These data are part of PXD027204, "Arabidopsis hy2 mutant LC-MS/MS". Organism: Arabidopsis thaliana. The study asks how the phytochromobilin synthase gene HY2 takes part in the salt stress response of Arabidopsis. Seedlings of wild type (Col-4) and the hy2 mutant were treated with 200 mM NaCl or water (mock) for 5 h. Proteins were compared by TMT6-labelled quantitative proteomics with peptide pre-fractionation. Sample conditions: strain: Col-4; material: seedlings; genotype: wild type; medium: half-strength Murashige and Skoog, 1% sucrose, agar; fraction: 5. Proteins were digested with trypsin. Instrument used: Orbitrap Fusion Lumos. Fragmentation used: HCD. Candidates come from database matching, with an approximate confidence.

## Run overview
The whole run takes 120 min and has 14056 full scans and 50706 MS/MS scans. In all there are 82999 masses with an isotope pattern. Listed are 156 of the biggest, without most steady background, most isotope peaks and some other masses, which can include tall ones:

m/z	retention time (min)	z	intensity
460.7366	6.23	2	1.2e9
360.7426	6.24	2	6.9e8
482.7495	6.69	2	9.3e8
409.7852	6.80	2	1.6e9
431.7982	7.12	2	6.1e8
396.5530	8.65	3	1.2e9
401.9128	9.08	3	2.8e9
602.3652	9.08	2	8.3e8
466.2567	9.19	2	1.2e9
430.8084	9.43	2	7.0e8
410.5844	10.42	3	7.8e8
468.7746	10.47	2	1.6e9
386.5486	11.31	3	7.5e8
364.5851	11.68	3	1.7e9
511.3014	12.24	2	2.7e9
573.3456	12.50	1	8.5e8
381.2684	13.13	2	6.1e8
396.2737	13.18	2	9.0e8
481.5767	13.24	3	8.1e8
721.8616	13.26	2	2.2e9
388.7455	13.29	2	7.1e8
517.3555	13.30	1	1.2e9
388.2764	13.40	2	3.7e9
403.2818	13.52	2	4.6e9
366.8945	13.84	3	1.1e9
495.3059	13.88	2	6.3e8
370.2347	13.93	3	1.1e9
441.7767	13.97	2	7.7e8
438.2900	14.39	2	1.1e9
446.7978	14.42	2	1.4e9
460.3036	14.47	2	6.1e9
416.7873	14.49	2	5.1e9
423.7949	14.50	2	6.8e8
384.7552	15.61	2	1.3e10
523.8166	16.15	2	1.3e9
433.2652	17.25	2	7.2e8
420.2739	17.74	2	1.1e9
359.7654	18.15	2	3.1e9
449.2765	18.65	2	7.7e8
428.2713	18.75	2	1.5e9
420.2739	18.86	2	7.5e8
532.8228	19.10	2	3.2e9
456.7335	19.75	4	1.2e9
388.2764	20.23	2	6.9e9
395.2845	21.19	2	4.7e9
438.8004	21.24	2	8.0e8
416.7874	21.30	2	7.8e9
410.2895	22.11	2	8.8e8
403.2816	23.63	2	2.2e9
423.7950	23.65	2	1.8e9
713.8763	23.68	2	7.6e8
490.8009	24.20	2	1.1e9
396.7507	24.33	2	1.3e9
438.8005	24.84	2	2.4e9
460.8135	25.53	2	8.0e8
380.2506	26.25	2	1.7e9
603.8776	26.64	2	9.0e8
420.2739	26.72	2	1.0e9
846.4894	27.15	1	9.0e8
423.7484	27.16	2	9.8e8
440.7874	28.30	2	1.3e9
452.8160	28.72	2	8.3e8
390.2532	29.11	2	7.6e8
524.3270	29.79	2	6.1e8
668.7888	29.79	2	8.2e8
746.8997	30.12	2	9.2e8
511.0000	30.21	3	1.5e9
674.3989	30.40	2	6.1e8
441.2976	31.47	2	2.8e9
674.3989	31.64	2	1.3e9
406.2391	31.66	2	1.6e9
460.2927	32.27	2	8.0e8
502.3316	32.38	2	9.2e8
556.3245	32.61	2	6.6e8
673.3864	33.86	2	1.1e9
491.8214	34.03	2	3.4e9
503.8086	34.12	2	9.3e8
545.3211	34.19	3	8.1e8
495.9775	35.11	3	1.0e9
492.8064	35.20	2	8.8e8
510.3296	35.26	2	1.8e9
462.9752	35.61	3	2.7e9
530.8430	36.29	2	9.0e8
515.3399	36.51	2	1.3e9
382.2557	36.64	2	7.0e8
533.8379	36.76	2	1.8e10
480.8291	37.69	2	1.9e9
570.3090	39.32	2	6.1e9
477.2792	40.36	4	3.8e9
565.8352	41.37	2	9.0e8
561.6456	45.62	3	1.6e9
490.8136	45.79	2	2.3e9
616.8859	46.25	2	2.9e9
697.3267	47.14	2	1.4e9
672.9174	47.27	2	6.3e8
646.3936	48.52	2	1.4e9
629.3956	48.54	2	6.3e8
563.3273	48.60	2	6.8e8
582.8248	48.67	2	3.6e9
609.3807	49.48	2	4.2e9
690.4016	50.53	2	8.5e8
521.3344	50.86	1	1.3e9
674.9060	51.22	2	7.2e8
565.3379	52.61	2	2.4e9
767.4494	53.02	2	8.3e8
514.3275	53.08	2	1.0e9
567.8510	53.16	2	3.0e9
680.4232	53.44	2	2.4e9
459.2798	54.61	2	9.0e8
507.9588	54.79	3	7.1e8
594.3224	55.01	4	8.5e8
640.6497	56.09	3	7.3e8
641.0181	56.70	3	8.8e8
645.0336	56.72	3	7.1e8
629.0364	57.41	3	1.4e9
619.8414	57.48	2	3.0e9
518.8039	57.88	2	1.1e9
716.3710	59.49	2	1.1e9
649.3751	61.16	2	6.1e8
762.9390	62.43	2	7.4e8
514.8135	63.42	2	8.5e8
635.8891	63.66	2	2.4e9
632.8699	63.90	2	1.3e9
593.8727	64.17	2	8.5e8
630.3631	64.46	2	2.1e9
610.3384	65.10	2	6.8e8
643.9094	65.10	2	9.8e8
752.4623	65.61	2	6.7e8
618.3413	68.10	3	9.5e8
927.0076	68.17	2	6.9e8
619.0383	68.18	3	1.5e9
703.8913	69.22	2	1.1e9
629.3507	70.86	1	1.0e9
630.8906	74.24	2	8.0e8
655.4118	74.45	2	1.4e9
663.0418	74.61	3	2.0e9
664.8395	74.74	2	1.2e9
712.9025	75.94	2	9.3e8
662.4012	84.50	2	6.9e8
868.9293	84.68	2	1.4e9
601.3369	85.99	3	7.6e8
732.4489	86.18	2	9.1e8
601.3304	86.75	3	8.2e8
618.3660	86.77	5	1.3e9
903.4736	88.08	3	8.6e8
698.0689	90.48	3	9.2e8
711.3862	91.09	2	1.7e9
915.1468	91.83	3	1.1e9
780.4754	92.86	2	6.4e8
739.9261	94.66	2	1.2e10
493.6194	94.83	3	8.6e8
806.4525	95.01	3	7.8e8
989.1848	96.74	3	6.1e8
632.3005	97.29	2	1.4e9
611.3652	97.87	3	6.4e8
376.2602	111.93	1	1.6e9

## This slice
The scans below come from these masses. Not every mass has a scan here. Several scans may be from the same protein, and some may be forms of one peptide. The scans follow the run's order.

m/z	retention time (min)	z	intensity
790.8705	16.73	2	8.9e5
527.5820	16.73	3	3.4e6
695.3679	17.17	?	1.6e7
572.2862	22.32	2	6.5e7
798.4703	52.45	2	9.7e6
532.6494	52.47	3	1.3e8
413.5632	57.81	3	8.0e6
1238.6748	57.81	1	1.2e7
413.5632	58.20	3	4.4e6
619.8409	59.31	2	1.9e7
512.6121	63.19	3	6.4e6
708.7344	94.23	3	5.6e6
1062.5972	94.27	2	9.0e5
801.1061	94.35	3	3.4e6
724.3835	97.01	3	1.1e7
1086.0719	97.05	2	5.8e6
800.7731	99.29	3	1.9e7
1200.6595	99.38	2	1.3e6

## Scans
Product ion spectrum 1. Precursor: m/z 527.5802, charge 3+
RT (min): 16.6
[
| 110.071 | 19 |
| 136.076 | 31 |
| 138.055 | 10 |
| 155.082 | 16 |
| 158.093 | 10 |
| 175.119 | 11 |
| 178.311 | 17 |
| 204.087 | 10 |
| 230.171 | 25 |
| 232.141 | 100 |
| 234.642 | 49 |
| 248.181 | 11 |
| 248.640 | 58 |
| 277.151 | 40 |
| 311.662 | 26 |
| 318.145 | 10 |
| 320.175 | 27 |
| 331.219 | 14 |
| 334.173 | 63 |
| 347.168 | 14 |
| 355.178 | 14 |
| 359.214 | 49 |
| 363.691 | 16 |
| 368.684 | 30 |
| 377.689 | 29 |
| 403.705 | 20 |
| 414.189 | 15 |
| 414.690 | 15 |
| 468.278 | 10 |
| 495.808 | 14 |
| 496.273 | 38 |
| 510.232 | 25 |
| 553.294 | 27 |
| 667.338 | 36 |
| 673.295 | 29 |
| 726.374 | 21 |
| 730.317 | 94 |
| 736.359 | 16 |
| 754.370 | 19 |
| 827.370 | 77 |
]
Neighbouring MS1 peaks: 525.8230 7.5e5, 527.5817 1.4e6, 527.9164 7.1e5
Candidate peptides:
- [TMT6plex]-EHGNSPGYYDGR - high
Protein: Ribulose bisphosphate carboxylase small subunit 1A, chloroplastic (RBCS-1A, P10795)
Fragment ions: immonium H = 110.071 | immonium Y = 136.076 | int PG = 155.082 | y1-17 = 158.093 | y1 = 175.119 | whole tag = 230.171 | y2 = 232.141 | b2^2 = 248.640 | b3^2 = 277.151 | int PGY = 318.145 | a1 = 331.219 | b4^2 = 334.173 | y3 = 347.168 | b1 = 359.214 | b5-18^2 = 368.684 | b5^2 = 377.689 | y7^2 = 414.189 | y7^2 M+1 = 414.690 | a2 = 468.278 | b2 = 496.273 | y4 = 510.232 | b3 = 553.294 | b4 = 667.338 | y5 = 673.295 | a5 = 726.374 | y6 = 730.317 | b5-18 = 736.359 | b5 = 754.370 | y7 = 827.370

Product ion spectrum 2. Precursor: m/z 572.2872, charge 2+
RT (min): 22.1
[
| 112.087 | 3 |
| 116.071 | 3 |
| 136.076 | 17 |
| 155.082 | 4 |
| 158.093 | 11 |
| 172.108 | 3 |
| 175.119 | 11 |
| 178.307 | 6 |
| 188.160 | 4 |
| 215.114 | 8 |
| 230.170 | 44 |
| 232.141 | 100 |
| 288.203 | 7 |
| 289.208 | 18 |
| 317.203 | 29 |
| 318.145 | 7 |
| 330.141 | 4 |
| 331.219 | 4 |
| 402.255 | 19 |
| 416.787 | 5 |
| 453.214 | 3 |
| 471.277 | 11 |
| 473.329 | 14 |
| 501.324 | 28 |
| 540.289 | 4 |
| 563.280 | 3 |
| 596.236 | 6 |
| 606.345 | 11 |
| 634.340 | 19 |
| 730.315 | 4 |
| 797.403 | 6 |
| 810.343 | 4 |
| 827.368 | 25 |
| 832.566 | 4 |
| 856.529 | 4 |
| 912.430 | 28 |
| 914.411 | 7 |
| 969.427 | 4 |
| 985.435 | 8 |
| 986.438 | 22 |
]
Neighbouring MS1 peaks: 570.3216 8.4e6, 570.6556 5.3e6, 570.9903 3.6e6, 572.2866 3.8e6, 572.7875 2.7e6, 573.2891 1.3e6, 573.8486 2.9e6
Relative to scan 1, the neutral mass is about 437.16 Da lighter. Recurring here: that scan's y1, y2, y6 and y7. Moved by the same mass: that scan's b5 to 317.203 (b1 here).
Candidate peptides:
- [TMT6plex]-SPGYYDGR - high
Protein: Ribulose bisphosphate carboxylase small subunit 1A, chloroplastic (RBCS-1A, P10795)
Fragment ions: immonium R-17 = 112.087 | immonium Y = 136.076 | int PG = 155.082 | y1-17 = 158.093 | y1 = 175.119 | y2-17 = 215.114 | whole tag = 230.170 | y2 = 232.141 | a1 = 289.208 | b1 = 317.203 | int PGY = 318.145 | y3-17 = 330.141 | b3 = 471.277 | precursor-18^2 = 563.280 | int PGYYD = 596.236 | a4 = 606.345 | b4 = 634.340 | y6 = 730.315 | b5 = 797.403 | y7-17 = 810.343 | y7 = 827.368 | b6 = 912.430

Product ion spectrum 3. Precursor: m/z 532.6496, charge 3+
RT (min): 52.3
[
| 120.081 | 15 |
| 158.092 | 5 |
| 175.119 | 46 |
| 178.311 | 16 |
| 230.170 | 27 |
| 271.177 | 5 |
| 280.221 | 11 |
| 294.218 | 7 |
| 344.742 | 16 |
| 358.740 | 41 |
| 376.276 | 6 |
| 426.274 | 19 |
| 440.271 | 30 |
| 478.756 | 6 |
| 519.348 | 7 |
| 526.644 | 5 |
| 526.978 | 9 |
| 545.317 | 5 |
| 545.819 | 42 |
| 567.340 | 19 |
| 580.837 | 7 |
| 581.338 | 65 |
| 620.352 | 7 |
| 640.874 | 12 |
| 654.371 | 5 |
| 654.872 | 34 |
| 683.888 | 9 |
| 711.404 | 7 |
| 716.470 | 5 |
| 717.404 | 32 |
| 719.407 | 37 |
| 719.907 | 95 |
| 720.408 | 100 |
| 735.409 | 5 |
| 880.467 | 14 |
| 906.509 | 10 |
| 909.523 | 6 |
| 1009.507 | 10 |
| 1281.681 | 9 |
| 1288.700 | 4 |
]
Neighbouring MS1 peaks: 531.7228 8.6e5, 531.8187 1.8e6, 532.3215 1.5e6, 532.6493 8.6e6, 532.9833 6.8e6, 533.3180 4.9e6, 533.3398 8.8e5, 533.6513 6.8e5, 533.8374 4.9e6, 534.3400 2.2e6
Candidate peptides:
- [TMT6plex]-K[TMT6plex]EYPNAFIR - high
Protein: Ribulose bisphosphate carboxylase small subunit 1A, chloroplastic (RBCS-1A, P10795)
Fragment ions: immonium F = 120.081 | y1-17 = 158.092 | y1 = 175.119 | whole tag = 230.170 | y2-17 = 271.177 | b1^2 = 294.218 | b2^2 = 358.740 | b3^2 = 440.271 | precursor-18^3 = 526.644 | precursor-17^3 = 526.978 | b5^2 = 545.819 | b6^2 = 581.338 | y5 = 620.352 | b7^2 = 654.872 | b2 = 716.470 | y6 = 717.404 | y7 = 880.467 | y8 = 1009.507

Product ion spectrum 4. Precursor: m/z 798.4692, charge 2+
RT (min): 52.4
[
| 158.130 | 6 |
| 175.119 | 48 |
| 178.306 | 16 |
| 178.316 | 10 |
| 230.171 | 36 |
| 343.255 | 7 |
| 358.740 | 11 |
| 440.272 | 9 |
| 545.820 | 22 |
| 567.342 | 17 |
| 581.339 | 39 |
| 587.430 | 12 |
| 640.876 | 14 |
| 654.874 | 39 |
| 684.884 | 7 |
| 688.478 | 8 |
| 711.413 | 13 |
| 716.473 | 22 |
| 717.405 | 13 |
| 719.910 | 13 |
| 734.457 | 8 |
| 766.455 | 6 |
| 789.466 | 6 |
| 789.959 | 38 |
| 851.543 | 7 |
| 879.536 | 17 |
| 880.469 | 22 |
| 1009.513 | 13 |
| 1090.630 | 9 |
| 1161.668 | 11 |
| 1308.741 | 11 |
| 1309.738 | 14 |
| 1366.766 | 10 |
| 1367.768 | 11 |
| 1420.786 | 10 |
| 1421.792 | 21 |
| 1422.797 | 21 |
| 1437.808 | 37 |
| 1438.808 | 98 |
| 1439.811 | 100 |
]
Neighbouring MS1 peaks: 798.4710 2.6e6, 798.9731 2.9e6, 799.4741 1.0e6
The same neutral mass as scan 3, in a different charge state and at about the same time. Recurring here: that scan's b2, b5^2, b6^2, b7^2, y1, y6, y7 and y8.
Candidate peptides:
- [TMT6plex]-K[TMT6plex]EYPNAFIR - high
Protein: Ribulose bisphosphate carboxylase small subunit 1A, chloroplastic (RBCS-1A, P10795)
Fragment ions: y1 = 175.119 | whole tag = 230.171 | b5^2 = 545.820 | b6^2 = 581.339 | b1 = 587.430 | b7^2 = 654.874 | a2 = 688.478 | b8^2 = 711.413 | b2 = 716.473 | y6 = 717.405 | precursor-18^2 = 789.466 | precursor-17^2 = 789.959 | a3 = 851.543 | b3 = 879.536 | y7 = 880.469 | y8 = 1009.513 | b5 = 1090.630 | b6 = 1161.668 | b7 = 1308.741 | b7 M+1 = 1309.738

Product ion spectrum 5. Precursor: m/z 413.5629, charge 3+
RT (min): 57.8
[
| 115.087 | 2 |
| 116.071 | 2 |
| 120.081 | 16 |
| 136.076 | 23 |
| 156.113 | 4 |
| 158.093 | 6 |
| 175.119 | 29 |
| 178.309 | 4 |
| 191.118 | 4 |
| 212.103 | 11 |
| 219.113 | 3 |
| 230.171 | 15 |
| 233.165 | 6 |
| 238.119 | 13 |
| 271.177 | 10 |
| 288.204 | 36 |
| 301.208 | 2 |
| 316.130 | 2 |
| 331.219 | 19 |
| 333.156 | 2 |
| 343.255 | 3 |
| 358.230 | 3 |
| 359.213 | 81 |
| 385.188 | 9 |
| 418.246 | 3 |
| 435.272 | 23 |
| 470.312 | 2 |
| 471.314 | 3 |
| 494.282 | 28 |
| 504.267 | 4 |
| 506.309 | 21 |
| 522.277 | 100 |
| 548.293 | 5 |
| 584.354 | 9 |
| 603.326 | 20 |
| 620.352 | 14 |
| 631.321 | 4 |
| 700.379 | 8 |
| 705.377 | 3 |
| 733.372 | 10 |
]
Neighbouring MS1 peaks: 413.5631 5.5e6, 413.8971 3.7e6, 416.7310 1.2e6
Compared with scan 4, the neutral mass is about 357.26 Da lighter. Recurring here: scan 4's y1. Moved by the same mass: that scan's b2 to 359.213 (b1 here), b3 to 522.277 (b2 here), b5 to 733.372 (b4 here).
Candidate peptides:
- [TMT6plex]-EYPNAFIR - high
Protein: Ribulose bisphosphate carboxylase small subunit 1A, chloroplastic (RBCS-1A, P10795)
Fragment ions: immonium F = 120.081 | immonium Y = 136.076 | y1-17 = 158.093 | y1 = 175.119 | int AF-28 = 191.118 | int PN = 212.103 | int AF = 219.113 | whole tag = 230.171 | y2-17 = 271.177 | y2 = 288.204 | a1 = 331.219 | int NAF = 333.156 | b1 = 359.213 | y3-17 = 418.246 | y3 = 435.272 | a2 = 494.282 | b2-18 = 504.267 | y4 = 506.309 | b2 = 522.277 | y5-17 = 603.326 | y5 = 620.352 | y6-17 = 700.379 | a4 = 705.377 | b4 = 733.372

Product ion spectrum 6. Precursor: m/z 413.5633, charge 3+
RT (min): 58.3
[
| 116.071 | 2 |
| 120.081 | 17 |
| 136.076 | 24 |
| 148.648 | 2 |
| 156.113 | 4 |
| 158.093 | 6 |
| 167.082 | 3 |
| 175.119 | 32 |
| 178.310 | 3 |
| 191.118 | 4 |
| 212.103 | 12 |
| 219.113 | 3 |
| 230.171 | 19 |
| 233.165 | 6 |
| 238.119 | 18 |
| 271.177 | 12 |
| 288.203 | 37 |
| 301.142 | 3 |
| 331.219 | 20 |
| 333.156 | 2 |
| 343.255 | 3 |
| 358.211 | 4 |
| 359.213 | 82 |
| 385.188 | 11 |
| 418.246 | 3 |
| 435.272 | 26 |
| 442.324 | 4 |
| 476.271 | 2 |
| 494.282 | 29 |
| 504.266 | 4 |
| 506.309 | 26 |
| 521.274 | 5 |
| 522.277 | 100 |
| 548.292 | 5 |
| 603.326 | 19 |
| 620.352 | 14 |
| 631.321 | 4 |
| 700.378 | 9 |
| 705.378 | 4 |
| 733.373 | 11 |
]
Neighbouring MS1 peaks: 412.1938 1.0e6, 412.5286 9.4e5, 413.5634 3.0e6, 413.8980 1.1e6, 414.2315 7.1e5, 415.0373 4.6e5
Same precursor as scan 5. Recurring here: scan 5's b1, b2, b4, y1, y2, y3, y4 and y5.
Candidate peptides:
- [TMT6plex]-EYPNAFIR - high
Protein: Ribulose bisphosphate carboxylase small subunit 1A, chloroplastic (RBCS-1A, P10795)
Fragment ions: immonium F = 120.081 | immonium Y = 136.076 | y1-17 = 158.093 | y1 = 175.119 | int AF-28 = 191.118 | int PN = 212.103 | int AF = 219.113 | whole tag = 230.171 | y2-17 = 271.177 | y2 = 288.203 | a1 = 331.219 | int NAF = 333.156 | b1 = 359.213 | y3-17 = 418.246 | y3 = 435.272 | a2 = 494.282 | b2-18 = 504.266 | y4 = 506.309 | b2 = 522.277 | y5-17 = 603.326 | y5 = 620.352 | y6-17 = 700.378 | a4 = 705.378 | b4 = 733.373

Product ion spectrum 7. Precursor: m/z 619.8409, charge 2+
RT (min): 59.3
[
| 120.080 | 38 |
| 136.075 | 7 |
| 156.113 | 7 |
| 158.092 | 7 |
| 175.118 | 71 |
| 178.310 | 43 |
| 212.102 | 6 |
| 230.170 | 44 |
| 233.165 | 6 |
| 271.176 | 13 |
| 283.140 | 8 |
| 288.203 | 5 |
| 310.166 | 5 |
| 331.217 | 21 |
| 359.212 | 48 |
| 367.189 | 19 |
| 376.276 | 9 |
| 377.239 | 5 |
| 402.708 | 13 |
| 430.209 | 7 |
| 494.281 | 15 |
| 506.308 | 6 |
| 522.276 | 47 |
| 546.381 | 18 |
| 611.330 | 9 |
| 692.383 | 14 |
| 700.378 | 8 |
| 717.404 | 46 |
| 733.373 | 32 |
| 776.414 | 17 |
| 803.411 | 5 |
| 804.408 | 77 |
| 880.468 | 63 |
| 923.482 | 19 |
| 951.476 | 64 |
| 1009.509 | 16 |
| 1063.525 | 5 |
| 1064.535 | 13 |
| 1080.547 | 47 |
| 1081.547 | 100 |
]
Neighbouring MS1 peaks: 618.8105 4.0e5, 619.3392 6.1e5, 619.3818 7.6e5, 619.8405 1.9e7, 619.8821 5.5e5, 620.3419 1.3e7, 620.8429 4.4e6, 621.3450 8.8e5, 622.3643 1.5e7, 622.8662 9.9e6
Same neutral mass as scan 5, at another charge, but 2 min later. The peaks in common include that scan's b1, b2, b4, y1, y2 and y4.
Candidate peptides:
- [TMT6plex]-EYPNAFIR - high
Protein: Ribulose bisphosphate carboxylase small subunit 1A, chloroplastic (RBCS-1A, P10795)
Fragment ions: immonium F = 120.080 | immonium Y = 136.075 | y1-17 = 158.092 | y1 = 175.118 | int PN = 212.102 | whole tag = 230.170 | y2-17 = 271.176 | int PNA = 283.140 | y2 = 288.203 | a1 = 331.217 | b1 = 359.212 | int PNAF = 430.209 | a2 = 494.281 | y4 = 506.308 | b2 = 522.276 | precursor-17^2 = 611.330 | y6-17 = 700.378 | y6 = 717.404 | b4 = 733.373 | a5 = 776.414 | b5 = 804.408 | y7 = 880.468 | a6 = 923.482 | b6 = 951.476

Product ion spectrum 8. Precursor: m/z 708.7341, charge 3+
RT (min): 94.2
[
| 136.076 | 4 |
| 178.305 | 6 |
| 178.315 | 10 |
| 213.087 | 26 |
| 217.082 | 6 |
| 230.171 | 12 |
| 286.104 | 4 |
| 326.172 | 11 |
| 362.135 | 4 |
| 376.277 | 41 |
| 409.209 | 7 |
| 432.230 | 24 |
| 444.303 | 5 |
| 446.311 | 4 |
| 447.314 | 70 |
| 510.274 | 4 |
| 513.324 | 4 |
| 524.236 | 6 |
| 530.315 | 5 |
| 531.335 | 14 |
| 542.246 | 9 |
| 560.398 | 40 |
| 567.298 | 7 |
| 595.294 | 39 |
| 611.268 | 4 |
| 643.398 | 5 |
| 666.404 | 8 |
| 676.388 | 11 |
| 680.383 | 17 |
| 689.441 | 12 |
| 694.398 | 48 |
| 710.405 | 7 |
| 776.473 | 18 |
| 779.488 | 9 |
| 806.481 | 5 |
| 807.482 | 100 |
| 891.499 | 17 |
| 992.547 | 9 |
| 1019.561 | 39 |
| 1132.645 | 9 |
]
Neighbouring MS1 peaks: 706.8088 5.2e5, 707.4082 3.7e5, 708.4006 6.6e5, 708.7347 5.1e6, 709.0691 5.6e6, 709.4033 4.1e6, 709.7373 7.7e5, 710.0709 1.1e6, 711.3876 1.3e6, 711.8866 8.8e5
Candidate peptides:
- [TMT6plex]-TLSYLPDLTDSELAK[TMT6plex] - high
Protein: Ribulose bisphosphate carboxylase small subunit 1A, chloroplastic (RBCS-1A, P10795)
Fragment ions: immonium Y = 136.076 | int PD = 213.087 | int TD = 217.082 | whole tag = 230.171 | int LPD = 326.172 | y1 = 376.277 | b2 = 444.303 | y2 = 447.314 | b3-18 = 513.324 | b3 = 531.335 | int PDLTD = 542.246 | y3 = 560.398 | a4 = 666.404 | b4-18 = 676.388 | y4 = 689.441 | b4 = 694.398 | y5 = 776.473 | a5 = 779.488 | b5 = 807.482 | y6 = 891.499 | y7 = 992.547 | b7 = 1019.561 | b8 = 1132.645

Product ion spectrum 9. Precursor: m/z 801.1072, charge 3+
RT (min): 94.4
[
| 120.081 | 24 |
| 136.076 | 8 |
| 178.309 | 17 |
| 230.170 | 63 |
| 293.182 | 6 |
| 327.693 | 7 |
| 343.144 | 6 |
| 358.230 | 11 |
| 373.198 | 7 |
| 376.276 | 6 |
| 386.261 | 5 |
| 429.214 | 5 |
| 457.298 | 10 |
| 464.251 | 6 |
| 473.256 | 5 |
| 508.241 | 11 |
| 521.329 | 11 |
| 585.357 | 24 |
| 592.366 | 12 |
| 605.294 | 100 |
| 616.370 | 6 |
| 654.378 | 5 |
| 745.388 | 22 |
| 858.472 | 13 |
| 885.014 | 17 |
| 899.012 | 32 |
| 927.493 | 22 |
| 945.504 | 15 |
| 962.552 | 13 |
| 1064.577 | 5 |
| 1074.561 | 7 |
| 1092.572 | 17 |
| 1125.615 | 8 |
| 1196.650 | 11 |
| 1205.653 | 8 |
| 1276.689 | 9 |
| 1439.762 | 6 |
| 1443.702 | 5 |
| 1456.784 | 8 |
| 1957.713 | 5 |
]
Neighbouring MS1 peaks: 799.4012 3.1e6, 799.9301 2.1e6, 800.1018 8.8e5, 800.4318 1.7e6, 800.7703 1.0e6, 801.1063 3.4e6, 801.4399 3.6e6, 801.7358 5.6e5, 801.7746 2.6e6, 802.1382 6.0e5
Candidate peptides:
- [TMT6plex]-QVQC[Carbamidomethyl]ISFIAYK[TMT6plex]PPSFTG - high
Protein: Ribulose bisphosphate carboxylase small subunit 1A, chloroplastic (RBCS-1A, P10795)
Fragment ions: immonium F = 120.081 | immonium Y = 136.076 | whole tag = 230.170 | b1 = 358.230 | int PPSF = 429.214 | b2 = 457.298 | y5 = 508.241 | int YK[TMT6plex] = 521.329 | b3 = 585.357 | int AYK[TMT6plex] = 592.366 | y6 = 605.294 | b4 = 745.388 | b5 = 858.472 | b11^2 = 899.012 | b6-18 = 927.493 | b6 = 945.504 | y7 = 962.552 | a7 = 1064.577 | b7-18 = 1074.561 | b7 = 1092.572 | y8 = 1125.615 | y9 = 1196.650 | b8 = 1205.653 | b9 = 1276.689 | b10 = 1439.762

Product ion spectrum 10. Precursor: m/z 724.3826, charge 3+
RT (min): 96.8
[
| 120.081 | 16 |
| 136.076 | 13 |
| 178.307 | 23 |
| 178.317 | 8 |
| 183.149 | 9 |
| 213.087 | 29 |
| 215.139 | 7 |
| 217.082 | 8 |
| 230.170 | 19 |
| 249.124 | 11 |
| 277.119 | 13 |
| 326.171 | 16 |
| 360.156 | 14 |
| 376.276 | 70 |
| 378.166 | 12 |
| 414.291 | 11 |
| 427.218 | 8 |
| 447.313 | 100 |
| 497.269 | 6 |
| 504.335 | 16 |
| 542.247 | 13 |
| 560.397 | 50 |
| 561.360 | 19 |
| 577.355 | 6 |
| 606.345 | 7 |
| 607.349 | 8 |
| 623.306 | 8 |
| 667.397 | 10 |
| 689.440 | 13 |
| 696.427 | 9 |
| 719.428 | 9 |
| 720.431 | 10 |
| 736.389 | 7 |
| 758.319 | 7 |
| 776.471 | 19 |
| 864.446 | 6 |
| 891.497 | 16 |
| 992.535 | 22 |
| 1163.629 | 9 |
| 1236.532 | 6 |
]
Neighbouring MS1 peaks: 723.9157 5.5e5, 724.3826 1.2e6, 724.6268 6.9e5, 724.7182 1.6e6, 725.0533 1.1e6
Relative to scan 8, the neutral mass is about 46.95 Da heavier. The peaks in common include that scan's y1, y2, y3, y4, y5 and y6.
Candidate peptides:
- FETLSYLPDLTDSELAK[TMT6plex] - high
Protein: Ribulose bisphosphate carboxylase small subunit 1A, chloroplastic (RBCS-1A, P10795)
Fragment ions: immonium F = 120.081 | immonium Y = 136.076 | int PD = 213.087 | int TL = 215.139 | int TD = 217.082 | whole tag = 230.170 | a2 = 249.124 | b2 = 277.119 | int LPD = 326.171 | b3-18 = 360.156 | y1 = 376.276 | b3 = 378.166 | int PDLT = 427.218 | y2 = 447.313 | int PDLTD = 542.247 | y3 = 560.397 | y4 = 689.440 | y5 = 776.471 | y6 = 891.497

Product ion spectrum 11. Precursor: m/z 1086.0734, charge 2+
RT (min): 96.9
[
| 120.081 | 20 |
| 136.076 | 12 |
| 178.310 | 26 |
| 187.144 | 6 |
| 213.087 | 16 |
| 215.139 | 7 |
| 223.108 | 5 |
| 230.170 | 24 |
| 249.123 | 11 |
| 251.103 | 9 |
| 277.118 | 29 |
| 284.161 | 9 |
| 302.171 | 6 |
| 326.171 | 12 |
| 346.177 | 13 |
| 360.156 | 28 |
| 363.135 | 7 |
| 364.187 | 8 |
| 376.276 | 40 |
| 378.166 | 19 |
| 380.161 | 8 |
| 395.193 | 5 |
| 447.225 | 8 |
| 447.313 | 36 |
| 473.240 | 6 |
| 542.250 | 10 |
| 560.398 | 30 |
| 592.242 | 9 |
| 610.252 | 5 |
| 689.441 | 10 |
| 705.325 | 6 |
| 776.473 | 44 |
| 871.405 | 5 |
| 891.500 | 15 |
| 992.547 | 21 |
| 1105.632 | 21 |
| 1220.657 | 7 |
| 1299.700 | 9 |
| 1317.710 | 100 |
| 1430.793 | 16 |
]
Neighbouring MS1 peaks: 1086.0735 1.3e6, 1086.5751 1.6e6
The same neutral mass as scan 10, at another charge and at about the same time. Shared peaks include scan 10's b2, b3, y1, y2, y3, y4, y5 and y6.
Candidate peptides:
- FETLSYLPDLTDSELAK[TMT6plex] - high
Protein: Ribulose bisphosphate carboxylase small subunit 1A, chloroplastic (RBCS-1A, P10795)
Fragment ions: immonium F = 120.081 | immonium Y = 136.076 | int TL-28 = 187.144 | int PD = 213.087 | int TL = 215.139 | int SY-28 = 223.108 | whole tag = 230.170 | a2 = 249.123 | int SY = 251.103 | b2 = 277.118 | int TLS-18 = 284.161 | int TLS = 302.171 | int LPD = 326.171 | int LSY-18 = 346.177 | b3-18 = 360.156 | int LSY = 364.187 | y1 = 376.276 | b3 = 378.166 | y2 = 447.313 | b4-18 = 473.240 | int PDLTD = 542.250 | y3 = 560.398 | y4 = 689.441 | y5 = 776.473 | y6 = 891.500 | y7 = 992.547 | y8 = 1105.632 | y9 = 1220.657 | y10-18 = 1299.700 | y10 = 1317.710 | y11 = 1430.793

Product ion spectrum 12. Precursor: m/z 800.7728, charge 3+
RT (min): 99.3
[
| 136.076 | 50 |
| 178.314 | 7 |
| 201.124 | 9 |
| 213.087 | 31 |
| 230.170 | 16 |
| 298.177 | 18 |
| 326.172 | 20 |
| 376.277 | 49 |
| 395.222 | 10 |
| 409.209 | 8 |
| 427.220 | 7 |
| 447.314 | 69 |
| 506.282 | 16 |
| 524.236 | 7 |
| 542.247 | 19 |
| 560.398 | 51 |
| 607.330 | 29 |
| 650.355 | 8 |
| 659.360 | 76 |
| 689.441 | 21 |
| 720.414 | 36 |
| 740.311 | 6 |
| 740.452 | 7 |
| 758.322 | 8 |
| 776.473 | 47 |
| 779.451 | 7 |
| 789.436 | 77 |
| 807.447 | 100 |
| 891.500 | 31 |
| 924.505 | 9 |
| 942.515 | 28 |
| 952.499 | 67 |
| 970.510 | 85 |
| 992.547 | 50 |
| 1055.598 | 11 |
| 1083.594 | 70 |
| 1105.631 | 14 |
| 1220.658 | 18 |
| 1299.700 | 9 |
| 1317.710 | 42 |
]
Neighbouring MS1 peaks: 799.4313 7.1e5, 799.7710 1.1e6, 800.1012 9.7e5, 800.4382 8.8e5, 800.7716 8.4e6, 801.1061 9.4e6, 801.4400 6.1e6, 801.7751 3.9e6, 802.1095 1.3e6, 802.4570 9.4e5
Compared with scan 11, this peptide measures about 229.16 Da heavier. Shared peaks include scan 11's y3, y4, y5, y6, y7, y8, y9 and y10. Shifted by that mass: scan 11's b2 to 506.282, b3 to 607.330.
Candidate peptides:
- [TMT6plex]-FETLSYLPDLTDSELAK[TMT6plex] - high
Protein: Ribulose bisphosphate carboxylase small subunit 1A, chloroplastic (RBCS-1A, P10795)
Fragment ions: immonium Y = 136.076 | int LS = 201.124 | int PD = 213.087 | whole tag = 230.170 | int LPD = 326.172 | y1 = 376.277 | int PDLT = 427.220 | y2 = 447.314 | b2 = 506.282 | int PDLTD = 542.247 | y3 = 560.398 | b3 = 607.330 | y10-18^2 = 650.355 | y10^2 = 659.360 | y4 = 689.441 | b4 = 720.414 | y5 = 776.473 | a5 = 779.451 | b5-18 = 789.436 | b5 = 807.447 | y6 = 891.500 | a6 = 942.515 | b6-18 = 952.499 | b6 = 970.510 | y7 = 992.547 | a7 = 1055.598 | b7 = 1083.594 | y8 = 1105.631 | y9 = 1220.658 | y10-18 = 1299.700 | y10 = 1317.710

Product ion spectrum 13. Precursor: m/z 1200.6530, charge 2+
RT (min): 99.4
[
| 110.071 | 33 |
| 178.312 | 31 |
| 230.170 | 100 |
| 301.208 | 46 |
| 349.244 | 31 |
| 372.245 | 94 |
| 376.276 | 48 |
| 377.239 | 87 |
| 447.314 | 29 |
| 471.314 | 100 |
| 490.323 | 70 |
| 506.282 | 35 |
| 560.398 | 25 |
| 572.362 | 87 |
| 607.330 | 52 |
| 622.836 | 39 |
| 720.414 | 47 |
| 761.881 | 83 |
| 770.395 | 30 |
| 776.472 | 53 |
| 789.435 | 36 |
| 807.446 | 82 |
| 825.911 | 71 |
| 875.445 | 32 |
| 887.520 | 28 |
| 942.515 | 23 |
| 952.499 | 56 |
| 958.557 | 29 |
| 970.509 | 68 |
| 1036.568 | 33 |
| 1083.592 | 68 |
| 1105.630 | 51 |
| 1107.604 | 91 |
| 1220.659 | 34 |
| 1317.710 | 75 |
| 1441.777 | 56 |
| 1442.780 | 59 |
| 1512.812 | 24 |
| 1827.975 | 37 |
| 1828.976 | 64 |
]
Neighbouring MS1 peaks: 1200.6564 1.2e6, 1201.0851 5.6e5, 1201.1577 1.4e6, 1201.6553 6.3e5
The same neutral mass as scan 12, at another charge and at about the same time. The peaks in common include that scan's b7, y1, y2, y3, y5, y8, y9 and y10.
Candidate peptides:
- [TMT6plex]-FETLSYLPDLTDSELAK[TMT6plex] - high
Protein: Ribulose bisphosphate carboxylase small subunit 1A, chloroplastic (RBCS-1A, P10795)
Fragment ions: whole tag = 230.170 | a1 = 349.244 | y1 = 376.276 | b1 = 377.239 | y2 = 447.314 | b2 = 506.282 | y3 = 560.398 | b3 = 607.330 | b4 = 720.414 | y5 = 776.472 | b5-18 = 789.435 | b5 = 807.446 | a6 = 942.515 | b6-18 = 952.499 | b6 = 970.509 | b7 = 1083.592 | y8 = 1105.630 | y9 = 1220.659 | y10 = 1317.710

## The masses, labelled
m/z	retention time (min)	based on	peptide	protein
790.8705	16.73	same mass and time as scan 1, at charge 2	[TMT6plex]-EHGNSPGYYDGR	RBCS-1A
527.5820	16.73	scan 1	[TMT6plex]-EHGNSPGYYDGR	RBCS-1A
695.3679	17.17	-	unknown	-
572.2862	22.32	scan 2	[TMT6plex]-SPGYYDGR	RBCS-1A
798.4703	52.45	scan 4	[TMT6plex]-K[TMT6plex]EYPNAFIR	RBCS-1A
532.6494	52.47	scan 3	[TMT6plex]-K[TMT6plex]EYPNAFIR	RBCS-1A
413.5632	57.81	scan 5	[TMT6plex]-EYPNAFIR	RBCS-1A
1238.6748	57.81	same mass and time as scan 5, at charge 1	[TMT6plex]-EYPNAFIR	RBCS-1A
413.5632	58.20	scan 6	[TMT6plex]-EYPNAFIR	RBCS-1A
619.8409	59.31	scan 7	[TMT6plex]-EYPNAFIR	RBCS-1A
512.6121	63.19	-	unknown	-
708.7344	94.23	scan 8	[TMT6plex]-TLSYLPDLTDSELAK[TMT6plex]	RBCS-1A
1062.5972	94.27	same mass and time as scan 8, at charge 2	[TMT6plex]-TLSYLPDLTDSELAK[TMT6plex]	RBCS-1A
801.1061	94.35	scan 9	[TMT6plex]-QVQC[Carbamidomethyl]ISFIAYK[TMT6plex]PPSFTG	RBCS-1A
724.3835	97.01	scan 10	FETLSYLPDLTDSELAK[TMT6plex]	RBCS-1A
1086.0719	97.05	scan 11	FETLSYLPDLTDSELAK[TMT6plex]	RBCS-1A
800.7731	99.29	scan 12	[TMT6plex]-FETLSYLPDLTDSELAK[TMT6plex]	RBCS-1A
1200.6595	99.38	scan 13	[TMT6plex]-FETLSYLPDLTDSELAK[TMT6plex]	RBCS-1A

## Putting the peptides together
- Scans 1, 2, 3, 4, 5, 6, 7, 8, 9, 10, 11, 12 and 13: 7 peptides of Ribulose bisphosphate carboxylase small subunit 1A, chloroplastic (RBCS-1A, P10795). These scans cover residues 67-83, 109-120, 147-155 and 164-180 of its 180 residues.